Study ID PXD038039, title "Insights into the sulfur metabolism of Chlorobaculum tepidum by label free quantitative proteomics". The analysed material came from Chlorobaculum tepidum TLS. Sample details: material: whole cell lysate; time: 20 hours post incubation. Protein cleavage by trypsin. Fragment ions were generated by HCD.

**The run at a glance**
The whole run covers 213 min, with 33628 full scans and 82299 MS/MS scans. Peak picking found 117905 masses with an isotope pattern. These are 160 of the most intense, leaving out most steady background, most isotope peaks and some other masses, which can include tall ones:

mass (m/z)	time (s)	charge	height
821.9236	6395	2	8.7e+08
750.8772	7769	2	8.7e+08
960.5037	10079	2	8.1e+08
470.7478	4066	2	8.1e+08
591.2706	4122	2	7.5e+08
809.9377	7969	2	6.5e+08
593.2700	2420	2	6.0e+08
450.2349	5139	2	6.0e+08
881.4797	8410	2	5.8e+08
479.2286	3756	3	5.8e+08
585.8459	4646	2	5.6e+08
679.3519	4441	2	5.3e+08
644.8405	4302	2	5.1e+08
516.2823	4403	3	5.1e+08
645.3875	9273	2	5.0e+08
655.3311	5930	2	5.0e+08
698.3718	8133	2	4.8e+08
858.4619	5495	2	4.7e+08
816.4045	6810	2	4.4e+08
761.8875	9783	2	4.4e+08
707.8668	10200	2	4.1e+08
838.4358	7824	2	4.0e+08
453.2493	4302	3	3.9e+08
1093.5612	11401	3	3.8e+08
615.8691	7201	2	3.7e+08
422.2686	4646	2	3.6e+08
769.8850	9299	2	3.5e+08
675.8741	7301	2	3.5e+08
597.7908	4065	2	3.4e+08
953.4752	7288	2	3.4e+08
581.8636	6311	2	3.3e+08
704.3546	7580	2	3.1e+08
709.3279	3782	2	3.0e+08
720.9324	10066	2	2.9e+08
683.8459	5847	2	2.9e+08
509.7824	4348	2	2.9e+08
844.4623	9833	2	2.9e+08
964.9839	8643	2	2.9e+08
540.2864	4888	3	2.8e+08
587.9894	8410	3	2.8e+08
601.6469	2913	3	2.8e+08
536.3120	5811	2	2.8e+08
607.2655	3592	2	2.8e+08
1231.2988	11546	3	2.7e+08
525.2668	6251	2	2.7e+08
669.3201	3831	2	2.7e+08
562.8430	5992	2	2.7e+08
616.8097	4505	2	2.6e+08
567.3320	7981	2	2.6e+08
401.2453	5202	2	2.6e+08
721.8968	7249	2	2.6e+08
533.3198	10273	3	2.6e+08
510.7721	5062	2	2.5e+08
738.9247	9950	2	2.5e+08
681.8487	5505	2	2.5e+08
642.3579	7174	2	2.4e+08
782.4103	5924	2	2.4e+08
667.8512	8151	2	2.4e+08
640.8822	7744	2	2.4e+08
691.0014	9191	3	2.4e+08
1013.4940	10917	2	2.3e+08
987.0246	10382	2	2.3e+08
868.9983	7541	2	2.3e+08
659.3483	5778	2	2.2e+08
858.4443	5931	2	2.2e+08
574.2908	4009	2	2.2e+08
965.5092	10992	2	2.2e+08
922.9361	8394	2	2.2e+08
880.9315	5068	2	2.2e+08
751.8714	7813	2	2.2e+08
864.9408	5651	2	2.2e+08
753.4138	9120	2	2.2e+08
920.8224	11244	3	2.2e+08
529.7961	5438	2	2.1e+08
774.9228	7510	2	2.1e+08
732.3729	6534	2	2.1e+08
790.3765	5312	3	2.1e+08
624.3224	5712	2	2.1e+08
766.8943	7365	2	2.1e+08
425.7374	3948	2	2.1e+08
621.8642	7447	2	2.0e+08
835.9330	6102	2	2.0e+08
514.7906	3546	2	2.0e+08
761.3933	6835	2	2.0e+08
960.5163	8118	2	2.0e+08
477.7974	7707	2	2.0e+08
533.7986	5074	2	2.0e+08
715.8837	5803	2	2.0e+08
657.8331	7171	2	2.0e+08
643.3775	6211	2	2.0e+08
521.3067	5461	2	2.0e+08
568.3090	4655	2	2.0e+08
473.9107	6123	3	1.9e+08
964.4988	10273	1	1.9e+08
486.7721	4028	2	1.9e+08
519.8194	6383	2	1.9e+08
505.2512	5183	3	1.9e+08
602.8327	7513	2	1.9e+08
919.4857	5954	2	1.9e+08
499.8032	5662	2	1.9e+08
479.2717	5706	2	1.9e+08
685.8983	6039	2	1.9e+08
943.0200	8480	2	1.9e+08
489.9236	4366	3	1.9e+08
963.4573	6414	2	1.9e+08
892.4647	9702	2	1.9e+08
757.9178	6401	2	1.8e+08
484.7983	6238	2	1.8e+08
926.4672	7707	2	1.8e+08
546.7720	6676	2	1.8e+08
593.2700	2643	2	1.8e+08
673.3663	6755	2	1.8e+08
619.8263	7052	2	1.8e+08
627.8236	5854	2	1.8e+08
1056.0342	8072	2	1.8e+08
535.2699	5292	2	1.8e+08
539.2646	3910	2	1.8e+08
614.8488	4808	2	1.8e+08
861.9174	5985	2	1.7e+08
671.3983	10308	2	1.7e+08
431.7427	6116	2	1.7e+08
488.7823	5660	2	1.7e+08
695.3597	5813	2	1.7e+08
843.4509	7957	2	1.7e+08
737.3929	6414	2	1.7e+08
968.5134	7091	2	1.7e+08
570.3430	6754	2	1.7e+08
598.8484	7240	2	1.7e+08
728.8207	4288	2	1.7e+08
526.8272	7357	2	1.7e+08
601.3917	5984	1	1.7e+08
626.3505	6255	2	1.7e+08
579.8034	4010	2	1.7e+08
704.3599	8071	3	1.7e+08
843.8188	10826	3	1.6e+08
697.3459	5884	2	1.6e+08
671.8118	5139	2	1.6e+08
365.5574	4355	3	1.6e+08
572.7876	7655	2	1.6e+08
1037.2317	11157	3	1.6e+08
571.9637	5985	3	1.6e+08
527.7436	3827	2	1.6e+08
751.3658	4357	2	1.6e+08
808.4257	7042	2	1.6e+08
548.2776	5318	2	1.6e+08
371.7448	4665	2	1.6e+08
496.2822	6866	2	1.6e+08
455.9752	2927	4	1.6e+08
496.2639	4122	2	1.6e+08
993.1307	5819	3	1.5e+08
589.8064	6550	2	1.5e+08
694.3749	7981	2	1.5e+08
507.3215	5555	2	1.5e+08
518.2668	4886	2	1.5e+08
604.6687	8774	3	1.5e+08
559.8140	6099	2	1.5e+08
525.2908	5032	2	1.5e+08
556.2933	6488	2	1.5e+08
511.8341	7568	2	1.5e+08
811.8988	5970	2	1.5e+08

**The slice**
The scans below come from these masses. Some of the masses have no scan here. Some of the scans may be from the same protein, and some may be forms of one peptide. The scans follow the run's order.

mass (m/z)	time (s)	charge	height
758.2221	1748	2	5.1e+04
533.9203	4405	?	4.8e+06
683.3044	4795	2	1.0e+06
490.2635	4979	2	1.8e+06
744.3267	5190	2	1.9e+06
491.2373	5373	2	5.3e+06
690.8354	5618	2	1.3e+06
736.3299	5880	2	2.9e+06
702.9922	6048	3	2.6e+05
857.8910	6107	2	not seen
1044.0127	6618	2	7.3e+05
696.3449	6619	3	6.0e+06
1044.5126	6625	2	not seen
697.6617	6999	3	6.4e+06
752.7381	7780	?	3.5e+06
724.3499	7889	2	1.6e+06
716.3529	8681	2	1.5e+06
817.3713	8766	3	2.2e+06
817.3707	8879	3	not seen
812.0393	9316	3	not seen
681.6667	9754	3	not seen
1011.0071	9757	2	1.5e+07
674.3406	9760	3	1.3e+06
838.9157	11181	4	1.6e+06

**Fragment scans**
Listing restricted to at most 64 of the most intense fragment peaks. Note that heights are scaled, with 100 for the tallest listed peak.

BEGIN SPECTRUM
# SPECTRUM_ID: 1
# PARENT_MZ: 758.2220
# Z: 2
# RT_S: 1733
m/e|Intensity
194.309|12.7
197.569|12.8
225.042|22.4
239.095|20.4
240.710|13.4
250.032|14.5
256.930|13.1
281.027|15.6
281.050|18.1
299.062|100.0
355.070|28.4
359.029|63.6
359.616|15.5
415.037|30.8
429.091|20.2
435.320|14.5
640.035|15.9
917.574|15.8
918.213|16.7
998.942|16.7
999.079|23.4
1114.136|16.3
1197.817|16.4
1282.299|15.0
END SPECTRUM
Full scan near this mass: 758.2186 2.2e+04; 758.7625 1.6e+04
Peptide call: unassigned

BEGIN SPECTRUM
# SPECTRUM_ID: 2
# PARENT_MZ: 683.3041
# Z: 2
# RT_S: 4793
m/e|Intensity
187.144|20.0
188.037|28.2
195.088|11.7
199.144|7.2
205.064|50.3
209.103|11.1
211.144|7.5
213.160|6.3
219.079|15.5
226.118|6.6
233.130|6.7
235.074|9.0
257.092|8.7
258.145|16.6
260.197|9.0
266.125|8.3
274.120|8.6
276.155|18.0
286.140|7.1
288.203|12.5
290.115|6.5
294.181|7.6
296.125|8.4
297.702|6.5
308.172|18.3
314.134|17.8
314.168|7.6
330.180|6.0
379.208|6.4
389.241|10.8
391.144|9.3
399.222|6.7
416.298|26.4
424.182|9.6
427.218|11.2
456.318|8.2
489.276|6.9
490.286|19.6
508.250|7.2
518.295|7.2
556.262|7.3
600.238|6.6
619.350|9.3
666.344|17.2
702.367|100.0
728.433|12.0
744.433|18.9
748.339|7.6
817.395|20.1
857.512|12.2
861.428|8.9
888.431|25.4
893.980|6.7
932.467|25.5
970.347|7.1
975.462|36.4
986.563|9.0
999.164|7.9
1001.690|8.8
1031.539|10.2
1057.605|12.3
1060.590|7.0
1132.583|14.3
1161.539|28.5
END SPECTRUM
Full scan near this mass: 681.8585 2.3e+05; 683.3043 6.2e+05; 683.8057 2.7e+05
Peptide call: GM[+15.9949]WSADPDTIEK
How sure: 0.99
From: magnesium chelatase (CT1955, H2VFJ5)
Labelled peaks:
205.064: b2
258.145: y2-H2O
276.155: y2
296.125: internal PDT-H2O
314.134: internal PDT
389.241: y3
391.144: b3
427.218: internal PDTI
490.286: y4
556.262: internal PDTIE
600.238: b6-CH4SO
702.367: y6
817.395: y7
888.431: y8
975.462: y9
1161.539: y10
Likely also present: SM[+15.9949]TVALDDETIR, charge 2, m/z 683.83; its peaks: b2 235.074, y2 288.203, y4 518.295, y7 861.428, y8 932.467, y9 1031.539, y10 1132.583

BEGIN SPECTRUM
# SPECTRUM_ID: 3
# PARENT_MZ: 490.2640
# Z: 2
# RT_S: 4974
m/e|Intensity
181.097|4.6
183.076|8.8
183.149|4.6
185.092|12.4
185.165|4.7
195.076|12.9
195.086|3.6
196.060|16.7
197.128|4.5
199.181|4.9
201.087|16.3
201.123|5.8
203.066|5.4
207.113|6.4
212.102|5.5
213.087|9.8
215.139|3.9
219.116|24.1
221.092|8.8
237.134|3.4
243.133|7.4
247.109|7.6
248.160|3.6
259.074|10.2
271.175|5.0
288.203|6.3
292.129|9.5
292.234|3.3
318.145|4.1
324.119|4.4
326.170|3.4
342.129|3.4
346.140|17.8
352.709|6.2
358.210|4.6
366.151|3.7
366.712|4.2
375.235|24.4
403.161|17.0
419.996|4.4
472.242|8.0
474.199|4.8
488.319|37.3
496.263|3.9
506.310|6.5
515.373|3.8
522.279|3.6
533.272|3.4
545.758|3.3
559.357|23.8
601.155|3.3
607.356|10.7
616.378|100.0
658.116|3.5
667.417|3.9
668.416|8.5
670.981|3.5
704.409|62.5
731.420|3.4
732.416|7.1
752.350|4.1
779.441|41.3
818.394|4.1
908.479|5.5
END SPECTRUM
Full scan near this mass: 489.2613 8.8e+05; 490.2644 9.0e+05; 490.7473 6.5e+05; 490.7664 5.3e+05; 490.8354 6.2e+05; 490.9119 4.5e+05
Peptide call: EAYGALSIR
How sure: 0.99
From: Archease domain-containing protein (CT0594, Q8KET8)
Labelled peaks:
183.076: b2-H2O
201.087: b2
201.123: internal LS
221.092: internal YG
271.175: y2-NH3
288.203: y2
292.129: internal AYG
346.140: b3-H2O
358.210: y3-NH3
375.235: y3
403.161: b4-H2O
474.199: b5-H2O
488.319: y4
559.357: y5
616.378: y6
779.441: y7

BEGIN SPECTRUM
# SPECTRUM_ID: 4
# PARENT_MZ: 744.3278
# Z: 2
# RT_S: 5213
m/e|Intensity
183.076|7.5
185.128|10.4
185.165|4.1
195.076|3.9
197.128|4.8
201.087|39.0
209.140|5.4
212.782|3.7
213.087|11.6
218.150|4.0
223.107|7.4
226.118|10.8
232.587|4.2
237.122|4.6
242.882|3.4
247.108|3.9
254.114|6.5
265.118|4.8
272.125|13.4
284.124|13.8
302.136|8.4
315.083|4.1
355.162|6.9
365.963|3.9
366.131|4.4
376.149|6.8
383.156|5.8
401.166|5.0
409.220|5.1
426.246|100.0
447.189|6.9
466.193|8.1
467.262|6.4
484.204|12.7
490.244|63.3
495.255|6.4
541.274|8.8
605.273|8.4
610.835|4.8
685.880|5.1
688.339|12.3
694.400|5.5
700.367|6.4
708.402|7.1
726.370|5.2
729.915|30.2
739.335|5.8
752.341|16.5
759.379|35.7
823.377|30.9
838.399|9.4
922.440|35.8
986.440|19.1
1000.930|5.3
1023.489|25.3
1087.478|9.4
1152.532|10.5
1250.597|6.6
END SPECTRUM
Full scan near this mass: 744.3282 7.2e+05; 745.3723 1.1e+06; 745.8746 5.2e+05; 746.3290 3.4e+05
Peptide call: EAAETYAFDPAM[+15.9949]R
How sure: 0.99
From: magnesium chelatase (CT1955, H2VFJ5)
Labelled peaks:
183.076: b2-H2O
201.087: b2
254.114: b3-H2O
272.125: b3
284.124: internal DPA
302.136: internal AET
383.156: b4-H2O
401.166: b4
426.246: y4-CH4SO
484.204: b5-H2O
490.244: y4
541.274: y5-CH4SO
605.273: y5
688.339: y6-CH4SO
752.341: y6
759.379: y7-CH4SO
823.377: y7
922.440: y8-CH4SO
986.440: y8
1023.489: y9-CH4SO
1087.478: y9
1152.532: y10-CH4SO

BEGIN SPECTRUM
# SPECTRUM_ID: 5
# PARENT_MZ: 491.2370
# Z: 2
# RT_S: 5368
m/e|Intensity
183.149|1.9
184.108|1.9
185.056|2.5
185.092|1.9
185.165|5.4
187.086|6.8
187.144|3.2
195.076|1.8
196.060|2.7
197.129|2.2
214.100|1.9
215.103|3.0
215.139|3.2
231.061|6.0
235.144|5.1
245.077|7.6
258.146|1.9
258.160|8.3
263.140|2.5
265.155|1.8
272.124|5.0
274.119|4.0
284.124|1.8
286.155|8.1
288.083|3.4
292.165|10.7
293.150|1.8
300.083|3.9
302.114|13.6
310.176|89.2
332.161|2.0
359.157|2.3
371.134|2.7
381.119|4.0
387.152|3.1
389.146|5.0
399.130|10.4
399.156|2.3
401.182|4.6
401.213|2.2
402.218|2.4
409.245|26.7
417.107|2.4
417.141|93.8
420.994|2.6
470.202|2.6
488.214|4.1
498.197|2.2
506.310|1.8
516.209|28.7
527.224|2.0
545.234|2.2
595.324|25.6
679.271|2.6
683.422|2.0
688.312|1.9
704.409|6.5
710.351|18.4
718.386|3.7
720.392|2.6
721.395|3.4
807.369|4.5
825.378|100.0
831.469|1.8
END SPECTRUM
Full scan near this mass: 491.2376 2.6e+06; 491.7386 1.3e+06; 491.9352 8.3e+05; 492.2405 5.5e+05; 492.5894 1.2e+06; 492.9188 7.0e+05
Peptide call: GVDDWVYK
How sure: 0.99
From: magnesium chelatase (CT1955, H2VFJ5)
Labelled peaks:
215.103: internal VD
231.061: internal DD
235.144: internal VY-CO
258.160: internal WV-CO
263.140: internal VY
272.124: b3
274.119: internal DW-CO
286.155: internal WV
292.165: y2-H2O
293.150: y2-NH3
302.114: internal DW
310.176: y2
359.157: a4
387.152: b4
401.182: internal DWV
409.245: y3
417.141: internal DDW
516.209: internal VDDW
595.324: y4
710.351: y5
807.369: y6-H2O
825.378: y6

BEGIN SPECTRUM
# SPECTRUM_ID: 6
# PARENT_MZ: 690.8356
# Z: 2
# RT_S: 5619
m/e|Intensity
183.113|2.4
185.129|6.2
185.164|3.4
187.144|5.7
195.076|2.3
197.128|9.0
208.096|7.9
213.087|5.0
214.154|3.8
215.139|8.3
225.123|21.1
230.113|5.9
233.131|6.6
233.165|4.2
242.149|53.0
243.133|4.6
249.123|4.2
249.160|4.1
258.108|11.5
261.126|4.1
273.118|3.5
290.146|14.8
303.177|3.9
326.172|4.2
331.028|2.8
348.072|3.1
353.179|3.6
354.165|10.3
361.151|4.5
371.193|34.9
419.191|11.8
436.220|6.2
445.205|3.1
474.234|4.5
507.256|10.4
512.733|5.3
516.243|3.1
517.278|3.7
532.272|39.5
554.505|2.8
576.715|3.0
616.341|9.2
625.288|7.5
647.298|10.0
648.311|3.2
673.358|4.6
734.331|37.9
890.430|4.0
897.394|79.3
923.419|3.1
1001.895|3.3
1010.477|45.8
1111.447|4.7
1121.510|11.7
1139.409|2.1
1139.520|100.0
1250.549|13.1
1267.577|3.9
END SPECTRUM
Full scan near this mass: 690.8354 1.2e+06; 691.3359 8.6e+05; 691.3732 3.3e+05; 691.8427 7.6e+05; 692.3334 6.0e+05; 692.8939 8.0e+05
Peptide call: LQEIYSDLEDR
How sure: 0.99
From: magnesium chelatase (CT1955, H2VFJ5)
Labelled peaks:
214.154: a2
215.139: internal EI-CO
225.123: b2-NH3
230.113: internal QE-CO
242.149: b2
243.133: internal EI
258.108: internal QE
273.118: y2-NH3
290.146: y2
353.179: b3-H2O
354.165: b3-NH3
371.193: b3
419.191: y3
532.272: y4
625.288: y10-H2O 2+
647.298: y5
734.331: y6
897.394: y7
1010.477: y8
1121.510: y9-H2O
1139.520: y9
1250.549: y10-NH3
1267.577: y10

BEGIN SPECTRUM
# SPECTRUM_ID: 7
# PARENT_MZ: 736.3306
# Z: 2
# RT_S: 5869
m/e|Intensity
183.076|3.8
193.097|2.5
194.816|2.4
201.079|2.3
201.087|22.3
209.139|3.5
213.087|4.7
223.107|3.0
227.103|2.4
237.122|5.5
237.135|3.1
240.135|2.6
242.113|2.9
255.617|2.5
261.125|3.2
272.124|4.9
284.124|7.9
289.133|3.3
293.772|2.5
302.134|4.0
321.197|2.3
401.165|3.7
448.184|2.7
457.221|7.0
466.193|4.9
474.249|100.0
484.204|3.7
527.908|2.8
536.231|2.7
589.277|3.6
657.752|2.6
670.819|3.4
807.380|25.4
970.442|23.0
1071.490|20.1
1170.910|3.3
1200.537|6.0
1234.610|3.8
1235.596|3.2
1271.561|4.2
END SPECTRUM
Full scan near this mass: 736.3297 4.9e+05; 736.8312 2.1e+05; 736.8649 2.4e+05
Against scan 4, this peptide measures about 15.99 Da lighter. The peaks in common include scan 4's b2, b3 and b4. Shifted by that mass: scan 4's y4 to 474.249, y5 to 589.277, y7 to 807.380, y8 to 970.442, y9 to 1071.490.
Peptide call: EAAETYAFDPAMR
How sure: 0.99
From: magnesium chelatase (CT1955, H2VFJ5)
Labelled peaks:
183.076: b2-H2O
201.087: b2
213.087: internal DP
272.124: b3
284.124: internal DPA
289.133: y2-NH3
302.134: internal AET
401.165: b4
457.221: y4-NH3
474.249: y4
484.204: b5-H2O
589.277: y5
807.380: y7
970.442: y8
1071.490: y9
1200.537: y10
1271.561: y11

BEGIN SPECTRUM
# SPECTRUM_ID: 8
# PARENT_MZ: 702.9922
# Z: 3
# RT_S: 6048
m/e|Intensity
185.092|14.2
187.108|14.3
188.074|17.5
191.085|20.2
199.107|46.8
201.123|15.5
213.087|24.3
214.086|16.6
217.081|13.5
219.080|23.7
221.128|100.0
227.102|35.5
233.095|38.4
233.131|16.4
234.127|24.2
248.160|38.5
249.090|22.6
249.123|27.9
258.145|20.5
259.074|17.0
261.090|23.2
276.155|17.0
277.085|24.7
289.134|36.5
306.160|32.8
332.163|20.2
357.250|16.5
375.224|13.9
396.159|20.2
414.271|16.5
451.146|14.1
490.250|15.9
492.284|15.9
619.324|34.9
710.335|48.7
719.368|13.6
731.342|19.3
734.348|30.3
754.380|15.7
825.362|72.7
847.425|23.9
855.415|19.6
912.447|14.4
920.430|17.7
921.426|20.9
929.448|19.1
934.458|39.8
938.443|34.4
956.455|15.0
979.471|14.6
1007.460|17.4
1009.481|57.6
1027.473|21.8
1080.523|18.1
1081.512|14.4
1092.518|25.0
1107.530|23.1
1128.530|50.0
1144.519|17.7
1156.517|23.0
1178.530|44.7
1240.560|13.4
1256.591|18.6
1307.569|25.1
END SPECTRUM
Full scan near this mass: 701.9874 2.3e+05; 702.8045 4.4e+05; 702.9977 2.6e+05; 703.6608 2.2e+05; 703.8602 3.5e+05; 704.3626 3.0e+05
Peptide call: WFEGM[+15.9949]LAQGHSGATEISNR
How sure: 0.90
From: magnesium chelatase (CT1955, H2VFJ5)
Labelled peaks:
306.160: a2
719.368: y6
847.425: y8
934.458: y9
1128.530: y11
1256.591: y12
Likely also present: TFM[+15.9949]ALDGYDVEK, charge 2, m/z 702.82; its peaks: b2 249.123, y2 276.155, y3 375.224, b3 396.159, y4 490.250, y6 710.335, y7 825.362, y8 938.443, y9 1009.481, y10 1156.517

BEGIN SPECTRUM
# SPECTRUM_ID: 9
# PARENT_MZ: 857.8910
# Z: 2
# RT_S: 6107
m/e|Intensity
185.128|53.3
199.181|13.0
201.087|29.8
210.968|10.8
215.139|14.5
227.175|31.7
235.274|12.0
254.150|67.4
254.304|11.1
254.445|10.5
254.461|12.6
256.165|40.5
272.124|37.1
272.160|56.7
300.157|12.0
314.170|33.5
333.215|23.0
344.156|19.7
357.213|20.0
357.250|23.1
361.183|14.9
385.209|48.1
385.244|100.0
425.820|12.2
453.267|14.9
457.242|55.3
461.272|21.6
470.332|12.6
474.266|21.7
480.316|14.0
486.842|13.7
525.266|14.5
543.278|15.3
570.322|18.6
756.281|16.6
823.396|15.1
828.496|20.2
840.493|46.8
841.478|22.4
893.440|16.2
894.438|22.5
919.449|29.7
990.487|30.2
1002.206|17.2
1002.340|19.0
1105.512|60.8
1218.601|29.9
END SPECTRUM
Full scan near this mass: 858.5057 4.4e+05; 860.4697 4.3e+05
Peptide call: unknown
Part of the spectrum fits: LAAELLDASNEQGASVK, charge 2, m/z 858.44; its peaks: b2 185.128, b3 256.165, y3 333.215, b4 385.209, y5 461.272, y9 919.449, y10 990.487, y11 1105.512, y12 1218.601

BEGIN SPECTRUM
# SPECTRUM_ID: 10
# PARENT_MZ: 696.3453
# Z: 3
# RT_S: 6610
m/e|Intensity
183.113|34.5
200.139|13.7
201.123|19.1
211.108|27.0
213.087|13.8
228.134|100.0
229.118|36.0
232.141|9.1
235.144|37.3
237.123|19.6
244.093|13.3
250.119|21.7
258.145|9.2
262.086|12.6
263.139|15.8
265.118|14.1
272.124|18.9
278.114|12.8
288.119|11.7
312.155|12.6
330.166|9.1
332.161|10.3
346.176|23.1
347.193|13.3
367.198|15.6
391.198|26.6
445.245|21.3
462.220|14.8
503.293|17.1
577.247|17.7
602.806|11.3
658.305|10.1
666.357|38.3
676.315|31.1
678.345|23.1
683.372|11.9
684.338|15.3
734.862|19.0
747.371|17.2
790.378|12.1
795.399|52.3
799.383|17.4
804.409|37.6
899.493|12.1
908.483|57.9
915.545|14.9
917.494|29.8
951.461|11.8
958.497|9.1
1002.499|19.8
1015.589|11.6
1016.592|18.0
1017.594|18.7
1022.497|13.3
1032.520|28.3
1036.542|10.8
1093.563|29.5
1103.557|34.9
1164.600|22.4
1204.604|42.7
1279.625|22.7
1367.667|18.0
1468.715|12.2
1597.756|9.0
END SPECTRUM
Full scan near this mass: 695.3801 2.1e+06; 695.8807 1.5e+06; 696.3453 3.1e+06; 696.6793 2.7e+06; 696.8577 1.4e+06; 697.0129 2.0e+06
Peptide call: LNYVETYTADIKVDDAEK
How sure: 0.99
From: magnesium chelatase (CT1955, H2VFJ5)
Labelled peaks:
200.139: a2
211.108: b2-NH3
228.134: b2
235.144: internal YV-CO
237.123: internal TY-CO
250.119: internal NY-CO
258.145: y2-H2O
263.139: internal YV
265.118: internal TY
278.114: internal NY
288.119: internal TAD
330.166: y3-NH3
347.193: y3
391.198: b3
462.220: y4
577.247: y5
602.806: y11 2+
658.305: y6-H2O
676.315: y6
684.338: y12 2+
734.862: y13 2+
790.378: y14-H2O 2+
799.383: y14 2+
804.409: y7
917.494: y8
1032.520: y9
1103.557: y10
1204.604: y11
1367.667: y12
1468.715: y13
1597.756: y14
Likely also present: IDAGQLEYSLAGR, charge 2, m/z 696.86; its peaks: b2 229.118, y2 232.141, y5 503.293, y6 666.357, y7 795.399, y8 908.483, y9 1036.542, y10 1093.563, y11 1164.600, y12 1279.625

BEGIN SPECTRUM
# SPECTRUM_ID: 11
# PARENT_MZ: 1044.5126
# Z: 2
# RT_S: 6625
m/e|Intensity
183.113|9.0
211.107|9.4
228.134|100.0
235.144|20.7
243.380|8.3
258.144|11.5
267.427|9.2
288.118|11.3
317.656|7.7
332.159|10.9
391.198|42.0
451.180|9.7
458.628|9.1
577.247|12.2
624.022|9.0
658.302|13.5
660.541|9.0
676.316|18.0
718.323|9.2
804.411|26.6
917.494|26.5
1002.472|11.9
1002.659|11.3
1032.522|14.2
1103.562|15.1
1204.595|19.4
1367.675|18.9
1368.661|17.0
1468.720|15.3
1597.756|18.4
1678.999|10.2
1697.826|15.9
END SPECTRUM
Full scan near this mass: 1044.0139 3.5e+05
Peptide call: LNYVETYTADIKVDDAEK isolated at M+1
How sure: 0.99
From: magnesium chelatase (CT1955, H2VFJ5)
Labelled peaks:
211.107: b2-NH3
228.134: b2
258.144: y2-H2O
288.118: internal TAD
391.198: b3
451.180: internal YTAD
577.247: y5
658.302: y6-H2O
676.316: y6
804.411: y7
917.494: y8
1032.522: y9
1103.562: y10
1367.675: y12
1468.720: y13
1597.756: y14

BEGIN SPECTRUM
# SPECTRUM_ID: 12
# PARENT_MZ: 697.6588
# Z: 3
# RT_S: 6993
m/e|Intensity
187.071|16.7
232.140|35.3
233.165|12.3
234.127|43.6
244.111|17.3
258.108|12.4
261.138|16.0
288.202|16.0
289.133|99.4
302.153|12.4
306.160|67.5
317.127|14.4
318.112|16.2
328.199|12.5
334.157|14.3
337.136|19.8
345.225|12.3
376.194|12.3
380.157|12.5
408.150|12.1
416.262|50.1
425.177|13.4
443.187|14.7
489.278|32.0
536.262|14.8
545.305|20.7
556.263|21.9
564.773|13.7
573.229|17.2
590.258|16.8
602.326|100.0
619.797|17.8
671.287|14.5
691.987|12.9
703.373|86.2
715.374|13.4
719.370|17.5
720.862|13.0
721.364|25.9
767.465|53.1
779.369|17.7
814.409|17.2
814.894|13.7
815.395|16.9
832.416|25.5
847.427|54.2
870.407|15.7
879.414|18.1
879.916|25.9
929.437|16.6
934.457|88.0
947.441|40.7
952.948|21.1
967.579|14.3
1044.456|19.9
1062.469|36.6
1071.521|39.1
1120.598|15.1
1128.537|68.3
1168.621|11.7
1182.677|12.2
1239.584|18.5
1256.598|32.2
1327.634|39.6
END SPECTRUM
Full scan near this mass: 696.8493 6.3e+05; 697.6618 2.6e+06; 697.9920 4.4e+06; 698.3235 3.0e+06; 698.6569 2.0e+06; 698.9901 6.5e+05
Against scan 8, this peptide measures about 16.00 Da lighter. Shared peaks include that scan's y6, y8, y9, y11 and y12.
Peptide call: WFEGMLAQGHSGATEISNR
How sure: 0.99
From: magnesium chelatase (CT1955, H2VFJ5)
Labelled peaks:
302.153: internal GML
306.160: a2
318.112: internal EGM
334.157: b2
376.194: y3
489.278: y4
536.262: y10 2+
556.263: y11-NH3 2+
564.773: y11 2+
619.797: y12-H2O 2+
691.987: p-NH3 3+
719.370: y6
720.862: y14 2+
814.894: y16 2+
815.395: y16 2+ M+1
847.427: y8
870.407: y17-H2O 2+
879.414: y17 2+
879.916: y17 2+ M+1
934.457: y9
952.948: y18 2+
1071.521: y10
1128.537: y11
1256.598: y12
1327.634: y13

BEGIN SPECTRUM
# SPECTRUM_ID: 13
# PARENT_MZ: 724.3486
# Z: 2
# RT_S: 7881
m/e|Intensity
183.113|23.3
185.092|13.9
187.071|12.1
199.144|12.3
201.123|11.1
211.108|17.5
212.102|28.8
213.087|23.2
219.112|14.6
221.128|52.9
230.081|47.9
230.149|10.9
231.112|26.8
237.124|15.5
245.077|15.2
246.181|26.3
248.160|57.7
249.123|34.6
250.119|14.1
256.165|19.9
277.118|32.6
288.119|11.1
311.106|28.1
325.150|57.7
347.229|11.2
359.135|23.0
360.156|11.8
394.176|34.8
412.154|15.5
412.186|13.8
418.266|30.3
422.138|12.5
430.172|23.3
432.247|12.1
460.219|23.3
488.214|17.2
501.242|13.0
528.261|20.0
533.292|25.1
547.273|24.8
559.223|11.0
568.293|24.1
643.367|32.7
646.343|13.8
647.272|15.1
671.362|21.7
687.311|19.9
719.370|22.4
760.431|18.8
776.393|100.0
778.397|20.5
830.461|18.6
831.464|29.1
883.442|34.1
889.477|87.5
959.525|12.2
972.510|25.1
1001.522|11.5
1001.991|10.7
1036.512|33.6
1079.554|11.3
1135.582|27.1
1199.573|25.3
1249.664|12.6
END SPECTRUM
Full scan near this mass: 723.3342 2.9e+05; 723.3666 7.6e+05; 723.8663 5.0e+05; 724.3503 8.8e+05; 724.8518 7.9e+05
Peptide call: FTYM[+15.9949]LGWDAVTK
How sure: 0.99
From: magnesium chelatase (CT1955, H2VFJ5)
Labelled peaks:
221.128: a2
230.149: y2-H2O
231.112: b2-H2O
248.160: y2
249.123: b2
347.229: y3
359.135: internal GWD
394.176: b3-H2O
412.154: internal TYM[+15.9949]
412.186: b3
418.266: y4
430.172: internal GWDA
533.292: y5
559.223: b4
719.370: y6
776.393: y7
889.477: y8
972.510: y9-CH4SO
1036.512: y9
1135.582: y10-CH4SO
1199.573: y10

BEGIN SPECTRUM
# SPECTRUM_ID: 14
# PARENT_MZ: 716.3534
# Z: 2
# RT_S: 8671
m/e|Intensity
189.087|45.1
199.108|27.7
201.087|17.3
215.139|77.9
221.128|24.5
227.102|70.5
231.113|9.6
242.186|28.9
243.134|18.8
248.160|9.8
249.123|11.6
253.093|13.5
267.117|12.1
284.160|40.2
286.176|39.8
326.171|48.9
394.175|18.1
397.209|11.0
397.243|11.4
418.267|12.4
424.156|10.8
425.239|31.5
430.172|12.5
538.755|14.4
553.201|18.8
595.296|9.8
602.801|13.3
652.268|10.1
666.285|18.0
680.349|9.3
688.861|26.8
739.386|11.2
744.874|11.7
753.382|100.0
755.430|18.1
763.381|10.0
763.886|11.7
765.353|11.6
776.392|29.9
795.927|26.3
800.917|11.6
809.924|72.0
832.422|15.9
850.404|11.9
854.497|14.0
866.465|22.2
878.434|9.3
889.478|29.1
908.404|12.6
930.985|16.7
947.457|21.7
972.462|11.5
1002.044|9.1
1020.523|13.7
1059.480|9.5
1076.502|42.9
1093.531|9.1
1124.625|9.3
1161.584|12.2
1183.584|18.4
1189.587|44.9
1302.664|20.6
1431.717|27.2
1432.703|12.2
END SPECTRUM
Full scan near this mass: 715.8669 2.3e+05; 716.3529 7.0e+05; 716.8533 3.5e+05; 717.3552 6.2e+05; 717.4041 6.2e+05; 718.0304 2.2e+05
Compared with scan 13, the neutral mass is about 15.99 Da lighter. Shared peaks include scan 13's b2, y2, y4, y7 and y8. Moved by the same mass: scan 13's y9 to 1020.523, y10 to 1183.584.
Peptide call: FTYMLGWDAVTK
How sure: 0.90
From: magnesium chelatase (CT1955, H2VFJ5)
Labelled peaks:
221.128: a2
231.113: b2-H2O
248.160: y2
249.123: b2
394.175: b3-H2O
418.267: y4
776.392: y7
889.478: y8
1020.523: y9
1183.584: y10

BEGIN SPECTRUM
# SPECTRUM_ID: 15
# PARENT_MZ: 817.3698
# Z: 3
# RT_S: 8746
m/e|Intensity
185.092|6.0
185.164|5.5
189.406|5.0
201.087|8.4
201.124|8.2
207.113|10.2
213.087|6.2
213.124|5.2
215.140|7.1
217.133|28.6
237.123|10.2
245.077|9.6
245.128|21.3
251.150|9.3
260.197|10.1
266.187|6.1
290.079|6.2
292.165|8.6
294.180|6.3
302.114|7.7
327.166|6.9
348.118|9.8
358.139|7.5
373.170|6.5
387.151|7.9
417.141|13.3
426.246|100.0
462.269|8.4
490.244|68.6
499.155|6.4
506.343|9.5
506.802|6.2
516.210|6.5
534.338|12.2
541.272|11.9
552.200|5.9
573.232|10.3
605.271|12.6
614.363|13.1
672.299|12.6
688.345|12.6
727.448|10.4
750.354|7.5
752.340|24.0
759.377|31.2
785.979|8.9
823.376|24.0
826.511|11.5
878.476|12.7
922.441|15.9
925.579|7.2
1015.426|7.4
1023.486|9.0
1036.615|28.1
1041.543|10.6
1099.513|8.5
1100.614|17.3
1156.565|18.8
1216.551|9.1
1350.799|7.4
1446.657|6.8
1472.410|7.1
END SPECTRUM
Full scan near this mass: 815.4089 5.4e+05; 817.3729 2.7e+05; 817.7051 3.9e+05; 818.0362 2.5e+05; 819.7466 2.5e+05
Compared with scan 4, the neutral mass is about 962.45 Da heavier. Shared peaks include that scan's y4, y5, y6 and y7.
Peptide call: GVDDWVYKEAAETYAFDPAM[+15.9949]R
How sure: 0.90
From: magnesium chelatase (CT1955, H2VFJ5)
Labelled peaks:
373.170: internal AAET
387.151: b4
417.141: internal DDW
426.246: y4-CH4SO
490.244: y4
516.210: internal VDDW
541.272: y5-CH4SO
573.232: b5
605.271: y5
672.299: b6
688.345: y6-CH4SO
752.340: y6
759.377: y7-CH4SO
823.376: y7
922.441: y8-CH4SO
1023.486: y9-CH4SO
1446.657: b13-H2O

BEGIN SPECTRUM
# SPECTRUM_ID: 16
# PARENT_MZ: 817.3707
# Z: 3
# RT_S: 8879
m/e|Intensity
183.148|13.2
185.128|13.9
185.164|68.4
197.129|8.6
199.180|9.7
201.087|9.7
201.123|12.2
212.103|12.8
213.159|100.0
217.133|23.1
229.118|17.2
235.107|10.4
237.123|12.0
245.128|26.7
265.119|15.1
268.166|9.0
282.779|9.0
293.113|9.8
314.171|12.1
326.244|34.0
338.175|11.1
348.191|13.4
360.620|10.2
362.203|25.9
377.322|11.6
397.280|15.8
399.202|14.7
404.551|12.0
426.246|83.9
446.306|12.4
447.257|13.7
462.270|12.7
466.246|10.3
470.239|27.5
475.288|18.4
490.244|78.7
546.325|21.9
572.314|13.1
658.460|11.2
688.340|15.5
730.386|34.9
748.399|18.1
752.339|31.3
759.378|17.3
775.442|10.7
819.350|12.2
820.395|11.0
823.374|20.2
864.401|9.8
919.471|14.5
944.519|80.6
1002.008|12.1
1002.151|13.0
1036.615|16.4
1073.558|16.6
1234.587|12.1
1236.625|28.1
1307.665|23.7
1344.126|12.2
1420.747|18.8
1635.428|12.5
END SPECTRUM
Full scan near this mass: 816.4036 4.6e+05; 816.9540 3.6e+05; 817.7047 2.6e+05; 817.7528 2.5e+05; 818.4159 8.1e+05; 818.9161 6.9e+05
Same precursor as scan 15, but 2 min later. Recurring here: that scan's y4, y6 and y7.
Peptide call: GVDDWVYKEAAETYAFDPAM[+15.9949]R
How sure: 0.60
From: magnesium chelatase (CT1955, H2VFJ5), if the peptide is right
Labelled peaks:
426.246: y4-CH4SO
490.244: y4
688.340: y6-CH4SO
752.339: y6
759.378: y7-CH4SO
823.374: y7
1234.587: b11

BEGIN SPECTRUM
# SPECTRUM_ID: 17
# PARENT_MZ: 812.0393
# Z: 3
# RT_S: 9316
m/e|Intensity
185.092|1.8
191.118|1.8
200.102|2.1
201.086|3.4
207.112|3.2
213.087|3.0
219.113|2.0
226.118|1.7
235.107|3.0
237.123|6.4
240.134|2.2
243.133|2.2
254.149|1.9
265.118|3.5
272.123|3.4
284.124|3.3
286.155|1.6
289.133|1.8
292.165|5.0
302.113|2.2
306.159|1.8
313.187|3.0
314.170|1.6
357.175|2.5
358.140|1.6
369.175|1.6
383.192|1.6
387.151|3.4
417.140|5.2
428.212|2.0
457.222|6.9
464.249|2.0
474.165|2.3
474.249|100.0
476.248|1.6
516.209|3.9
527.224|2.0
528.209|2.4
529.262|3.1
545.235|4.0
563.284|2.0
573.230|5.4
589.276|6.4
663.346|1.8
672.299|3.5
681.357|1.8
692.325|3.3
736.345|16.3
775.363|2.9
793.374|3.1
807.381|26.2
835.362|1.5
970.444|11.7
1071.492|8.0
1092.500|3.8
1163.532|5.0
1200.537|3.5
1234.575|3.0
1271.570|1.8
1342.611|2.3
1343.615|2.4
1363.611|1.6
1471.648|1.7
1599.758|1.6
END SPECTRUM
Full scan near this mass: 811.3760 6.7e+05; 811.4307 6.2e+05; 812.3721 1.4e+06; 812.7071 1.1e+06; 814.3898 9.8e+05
Relative to scan 15, the neutral mass is about 15.99 Da lighter. The peaks in common include scan 15's b4, b5 and b6. Moved by the same mass: scan 15's y4 to 474.249, y5 to 589.276, y6 to 736.345, y7 to 807.381.
Peptide call: GVDDWVYKEAAETYAFDPAMR
How sure: 0.99
From: magnesium chelatase (CT1955, H2VFJ5)
Labelled peaks:
185.092: internal DP-CO
191.118: internal AF-CO
201.086: internal EA
207.112: internal YA-CO
213.087: internal DP
219.113: internal AF
235.107: internal YA
237.123: internal TY-CO
265.118: internal TY
272.123: b3
284.124: internal DPA
286.155: internal WV
289.133: y2-NH3
292.165: internal YK
302.113: internal DW
306.159: y2
387.151: b4
417.140: internal DDW
457.222: y4-NH3
474.249: y4
516.209: internal VDDW
545.235: a5
573.230: b5
589.276: y5
672.299: b6
736.345: y6
807.381: y7
835.362: b7
970.444: y8
1071.492: y9
1092.500: b9
1163.532: b10
1200.537: y10
1234.575: b11
1271.570: y11
1342.611: y12
1343.615: y12 M+1
1363.611: b12
1471.648: y13
1599.758: y14

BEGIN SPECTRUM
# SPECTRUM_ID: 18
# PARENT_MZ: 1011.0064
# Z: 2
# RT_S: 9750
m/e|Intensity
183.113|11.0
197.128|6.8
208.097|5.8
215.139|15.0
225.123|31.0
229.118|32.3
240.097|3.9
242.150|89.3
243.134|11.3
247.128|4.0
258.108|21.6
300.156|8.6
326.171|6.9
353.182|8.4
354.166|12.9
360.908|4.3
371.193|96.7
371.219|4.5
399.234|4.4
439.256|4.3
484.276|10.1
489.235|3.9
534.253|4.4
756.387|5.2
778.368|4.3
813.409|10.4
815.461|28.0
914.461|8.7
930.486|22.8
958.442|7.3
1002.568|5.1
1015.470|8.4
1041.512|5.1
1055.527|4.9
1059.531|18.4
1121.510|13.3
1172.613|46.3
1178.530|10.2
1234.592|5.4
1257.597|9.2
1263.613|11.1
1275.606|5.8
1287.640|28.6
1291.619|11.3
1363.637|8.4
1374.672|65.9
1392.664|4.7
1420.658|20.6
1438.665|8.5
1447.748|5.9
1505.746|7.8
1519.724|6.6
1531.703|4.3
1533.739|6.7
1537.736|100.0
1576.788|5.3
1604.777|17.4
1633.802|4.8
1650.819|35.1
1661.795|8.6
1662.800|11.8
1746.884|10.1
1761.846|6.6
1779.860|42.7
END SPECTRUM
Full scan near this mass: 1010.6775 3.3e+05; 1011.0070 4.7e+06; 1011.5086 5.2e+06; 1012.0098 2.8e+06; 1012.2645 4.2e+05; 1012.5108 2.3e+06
Compared with scan 6, the neutral mass is about 640.34 Da heavier. Recurring here: scan 6's b2 and b3. Moved by the same mass: that scan's y2 to 930.486 (y8 here), y3 to 1059.531 (y9 here), y4 to 1172.613 (y10 here), y5 to 1287.640 (y11 here), y6 to 1374.672 (y12 here).
Peptide call: LQEIYSDLEDRLEGIEV
How sure: 0.99
From: magnesium chelatase (CT1955, H2VFJ5)
Labelled peaks:
215.139: internal EI-CO
225.123: b2-NH3
229.118: y2-H2O
240.097: internal QE-H2O
242.150: b2
243.134: internal EI
247.128: y2
258.108: internal QE
300.156: internal LEG
353.182: b3-H2O
354.166: b3-NH3
371.193: b3
399.234: internal RLE
484.276: b4
534.253: internal QEIY
815.461: y7
930.486: y8
1041.512: y9-H2O
1059.531: y9
1172.613: y10
1287.640: y11
1374.672: y12
1519.724: y13-H2O
1537.736: y13
1576.788: a13
1604.777: b13
1633.802: y14-NH3
1650.819: y14
1661.795: b14
1662.800: b14 M+1
1761.846: y15-H2O
1779.860: y15

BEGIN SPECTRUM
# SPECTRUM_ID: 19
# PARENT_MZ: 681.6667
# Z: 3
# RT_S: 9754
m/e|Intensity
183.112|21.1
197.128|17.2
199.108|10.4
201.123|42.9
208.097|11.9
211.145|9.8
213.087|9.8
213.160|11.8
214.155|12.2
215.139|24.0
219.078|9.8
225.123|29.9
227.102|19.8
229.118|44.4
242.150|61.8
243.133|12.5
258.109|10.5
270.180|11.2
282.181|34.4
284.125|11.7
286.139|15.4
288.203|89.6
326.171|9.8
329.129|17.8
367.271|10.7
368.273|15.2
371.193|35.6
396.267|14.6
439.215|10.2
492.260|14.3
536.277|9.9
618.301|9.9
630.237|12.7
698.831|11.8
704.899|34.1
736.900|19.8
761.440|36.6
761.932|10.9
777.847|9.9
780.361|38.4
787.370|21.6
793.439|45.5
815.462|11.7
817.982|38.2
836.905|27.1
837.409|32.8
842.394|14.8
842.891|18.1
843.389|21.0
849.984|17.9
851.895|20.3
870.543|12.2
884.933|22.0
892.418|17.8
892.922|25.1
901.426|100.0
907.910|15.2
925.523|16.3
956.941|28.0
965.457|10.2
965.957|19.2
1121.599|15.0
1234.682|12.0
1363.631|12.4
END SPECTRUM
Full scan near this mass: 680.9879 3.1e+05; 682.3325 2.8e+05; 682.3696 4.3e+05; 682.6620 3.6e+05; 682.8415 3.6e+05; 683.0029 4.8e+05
Peptide call: LQEIYSDLEDRLEGIEV + a sodium ion in place of a proton (+21.982 Da) (site open)
How sure: 0.40
From: magnesium chelatase (CT1955, H2VFJ5), if the peptide is right
Labelled peaks:
214.155: a2
225.123: b2-NH3
229.118: y2-H2O
242.150: b2
371.193: b3
698.831: y12 2+
780.361: y13 2+
815.462: y7
836.905: y14 2+
837.409: y14 2+ M+1
842.394: b14 2+
842.891: b14 2+ M+1
843.389: b14 2+ M+2
892.418: y15-H2O 2+
892.922: y15-H2O 2+ M+1
901.426: y15 2+
956.941: y16-NH3 2+
965.457: y16 2+
965.957: y16 2+ M+1

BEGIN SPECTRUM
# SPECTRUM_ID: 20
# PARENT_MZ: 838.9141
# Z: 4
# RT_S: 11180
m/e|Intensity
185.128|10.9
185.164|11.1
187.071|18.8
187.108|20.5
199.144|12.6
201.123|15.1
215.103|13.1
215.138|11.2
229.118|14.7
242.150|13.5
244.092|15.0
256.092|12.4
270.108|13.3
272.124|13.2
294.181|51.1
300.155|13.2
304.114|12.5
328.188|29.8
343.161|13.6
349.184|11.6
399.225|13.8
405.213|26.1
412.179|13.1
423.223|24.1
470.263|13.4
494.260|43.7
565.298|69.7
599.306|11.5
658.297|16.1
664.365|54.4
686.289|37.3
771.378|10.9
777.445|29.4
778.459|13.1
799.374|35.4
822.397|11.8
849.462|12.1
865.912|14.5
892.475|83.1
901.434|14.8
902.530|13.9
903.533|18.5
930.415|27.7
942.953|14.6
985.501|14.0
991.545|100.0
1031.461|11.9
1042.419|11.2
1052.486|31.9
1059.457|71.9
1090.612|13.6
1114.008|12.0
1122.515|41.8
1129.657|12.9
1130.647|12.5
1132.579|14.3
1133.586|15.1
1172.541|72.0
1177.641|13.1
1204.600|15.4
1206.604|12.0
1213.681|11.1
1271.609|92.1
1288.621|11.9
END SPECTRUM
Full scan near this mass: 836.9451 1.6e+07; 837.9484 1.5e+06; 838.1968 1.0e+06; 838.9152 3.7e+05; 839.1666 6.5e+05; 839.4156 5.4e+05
Peptide call: not identified

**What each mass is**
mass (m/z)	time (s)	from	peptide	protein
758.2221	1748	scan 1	not assigned	-
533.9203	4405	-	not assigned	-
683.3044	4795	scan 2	GM[+15.9949]WSADPDTIEK	magnesium chelatase (H2VFJ5)
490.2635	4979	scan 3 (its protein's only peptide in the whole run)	EAYGALSIR	Archease domain-containing protein (Q8KET8) (rests on one peptide)
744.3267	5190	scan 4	EAAETYAFDPAM[+15.9949]R	magnesium chelatase (H2VFJ5)
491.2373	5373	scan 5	GVDDWVYK	magnesium chelatase (H2VFJ5)
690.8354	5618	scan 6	LQEIYSDLEDR	magnesium chelatase (H2VFJ5)
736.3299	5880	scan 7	EAAETYAFDPAMR	magnesium chelatase (H2VFJ5)
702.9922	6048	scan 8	WFEGM[+15.9949]LAQGHSGATEISNR	magnesium chelatase (H2VFJ5)
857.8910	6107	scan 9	not assigned	-
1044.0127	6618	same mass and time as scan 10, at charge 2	LNYVETYTADIKVDDAEK	magnesium chelatase (H2VFJ5)
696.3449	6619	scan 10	LNYVETYTADIKVDDAEK	magnesium chelatase (H2VFJ5)
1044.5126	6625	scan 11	LNYVETYTADIKVDDAEK isolated at M+1	magnesium chelatase (H2VFJ5)
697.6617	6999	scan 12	WFEGMLAQGHSGATEISNR	magnesium chelatase (H2VFJ5)
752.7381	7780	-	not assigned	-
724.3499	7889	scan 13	FTYM[+15.9949]LGWDAVTK	magnesium chelatase (H2VFJ5)
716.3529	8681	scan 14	FTYMLGWDAVTK	magnesium chelatase (H2VFJ5)
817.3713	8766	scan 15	GVDDWVYKEAAETYAFDPAM[+15.9949]R	magnesium chelatase (H2VFJ5)
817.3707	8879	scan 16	GVDDWVYKEAAETYAFDPAM[+15.9949]R (uncertain)	magnesium chelatase (H2VFJ5), if the peptide is right
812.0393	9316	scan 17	GVDDWVYKEAAETYAFDPAMR	magnesium chelatase (H2VFJ5)
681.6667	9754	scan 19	LQEIYSDLEDRLEGIEV + a sodium ion in place of a proton (+21.982 Da) (site open) (only a guess)	magnesium chelatase (H2VFJ5), if the peptide is right
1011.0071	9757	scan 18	LQEIYSDLEDRLEGIEV	magnesium chelatase (H2VFJ5)
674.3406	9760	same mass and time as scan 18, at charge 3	LQEIYSDLEDRLEGIEV	magnesium chelatase (H2VFJ5)
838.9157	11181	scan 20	not assigned	-

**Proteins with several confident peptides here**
- Scans 2, 4, 5, 6, 7, 8, 10, 11, 12, 13, 14, 15, 17 and 18: 9 peptides of magnesium chelatase (CT1955, H2VFJ5). These scans cover residues 1159-1176, 1191-1242 and 1267-1295 of its 1295 residues. Scans 16 and 19 may belong here too.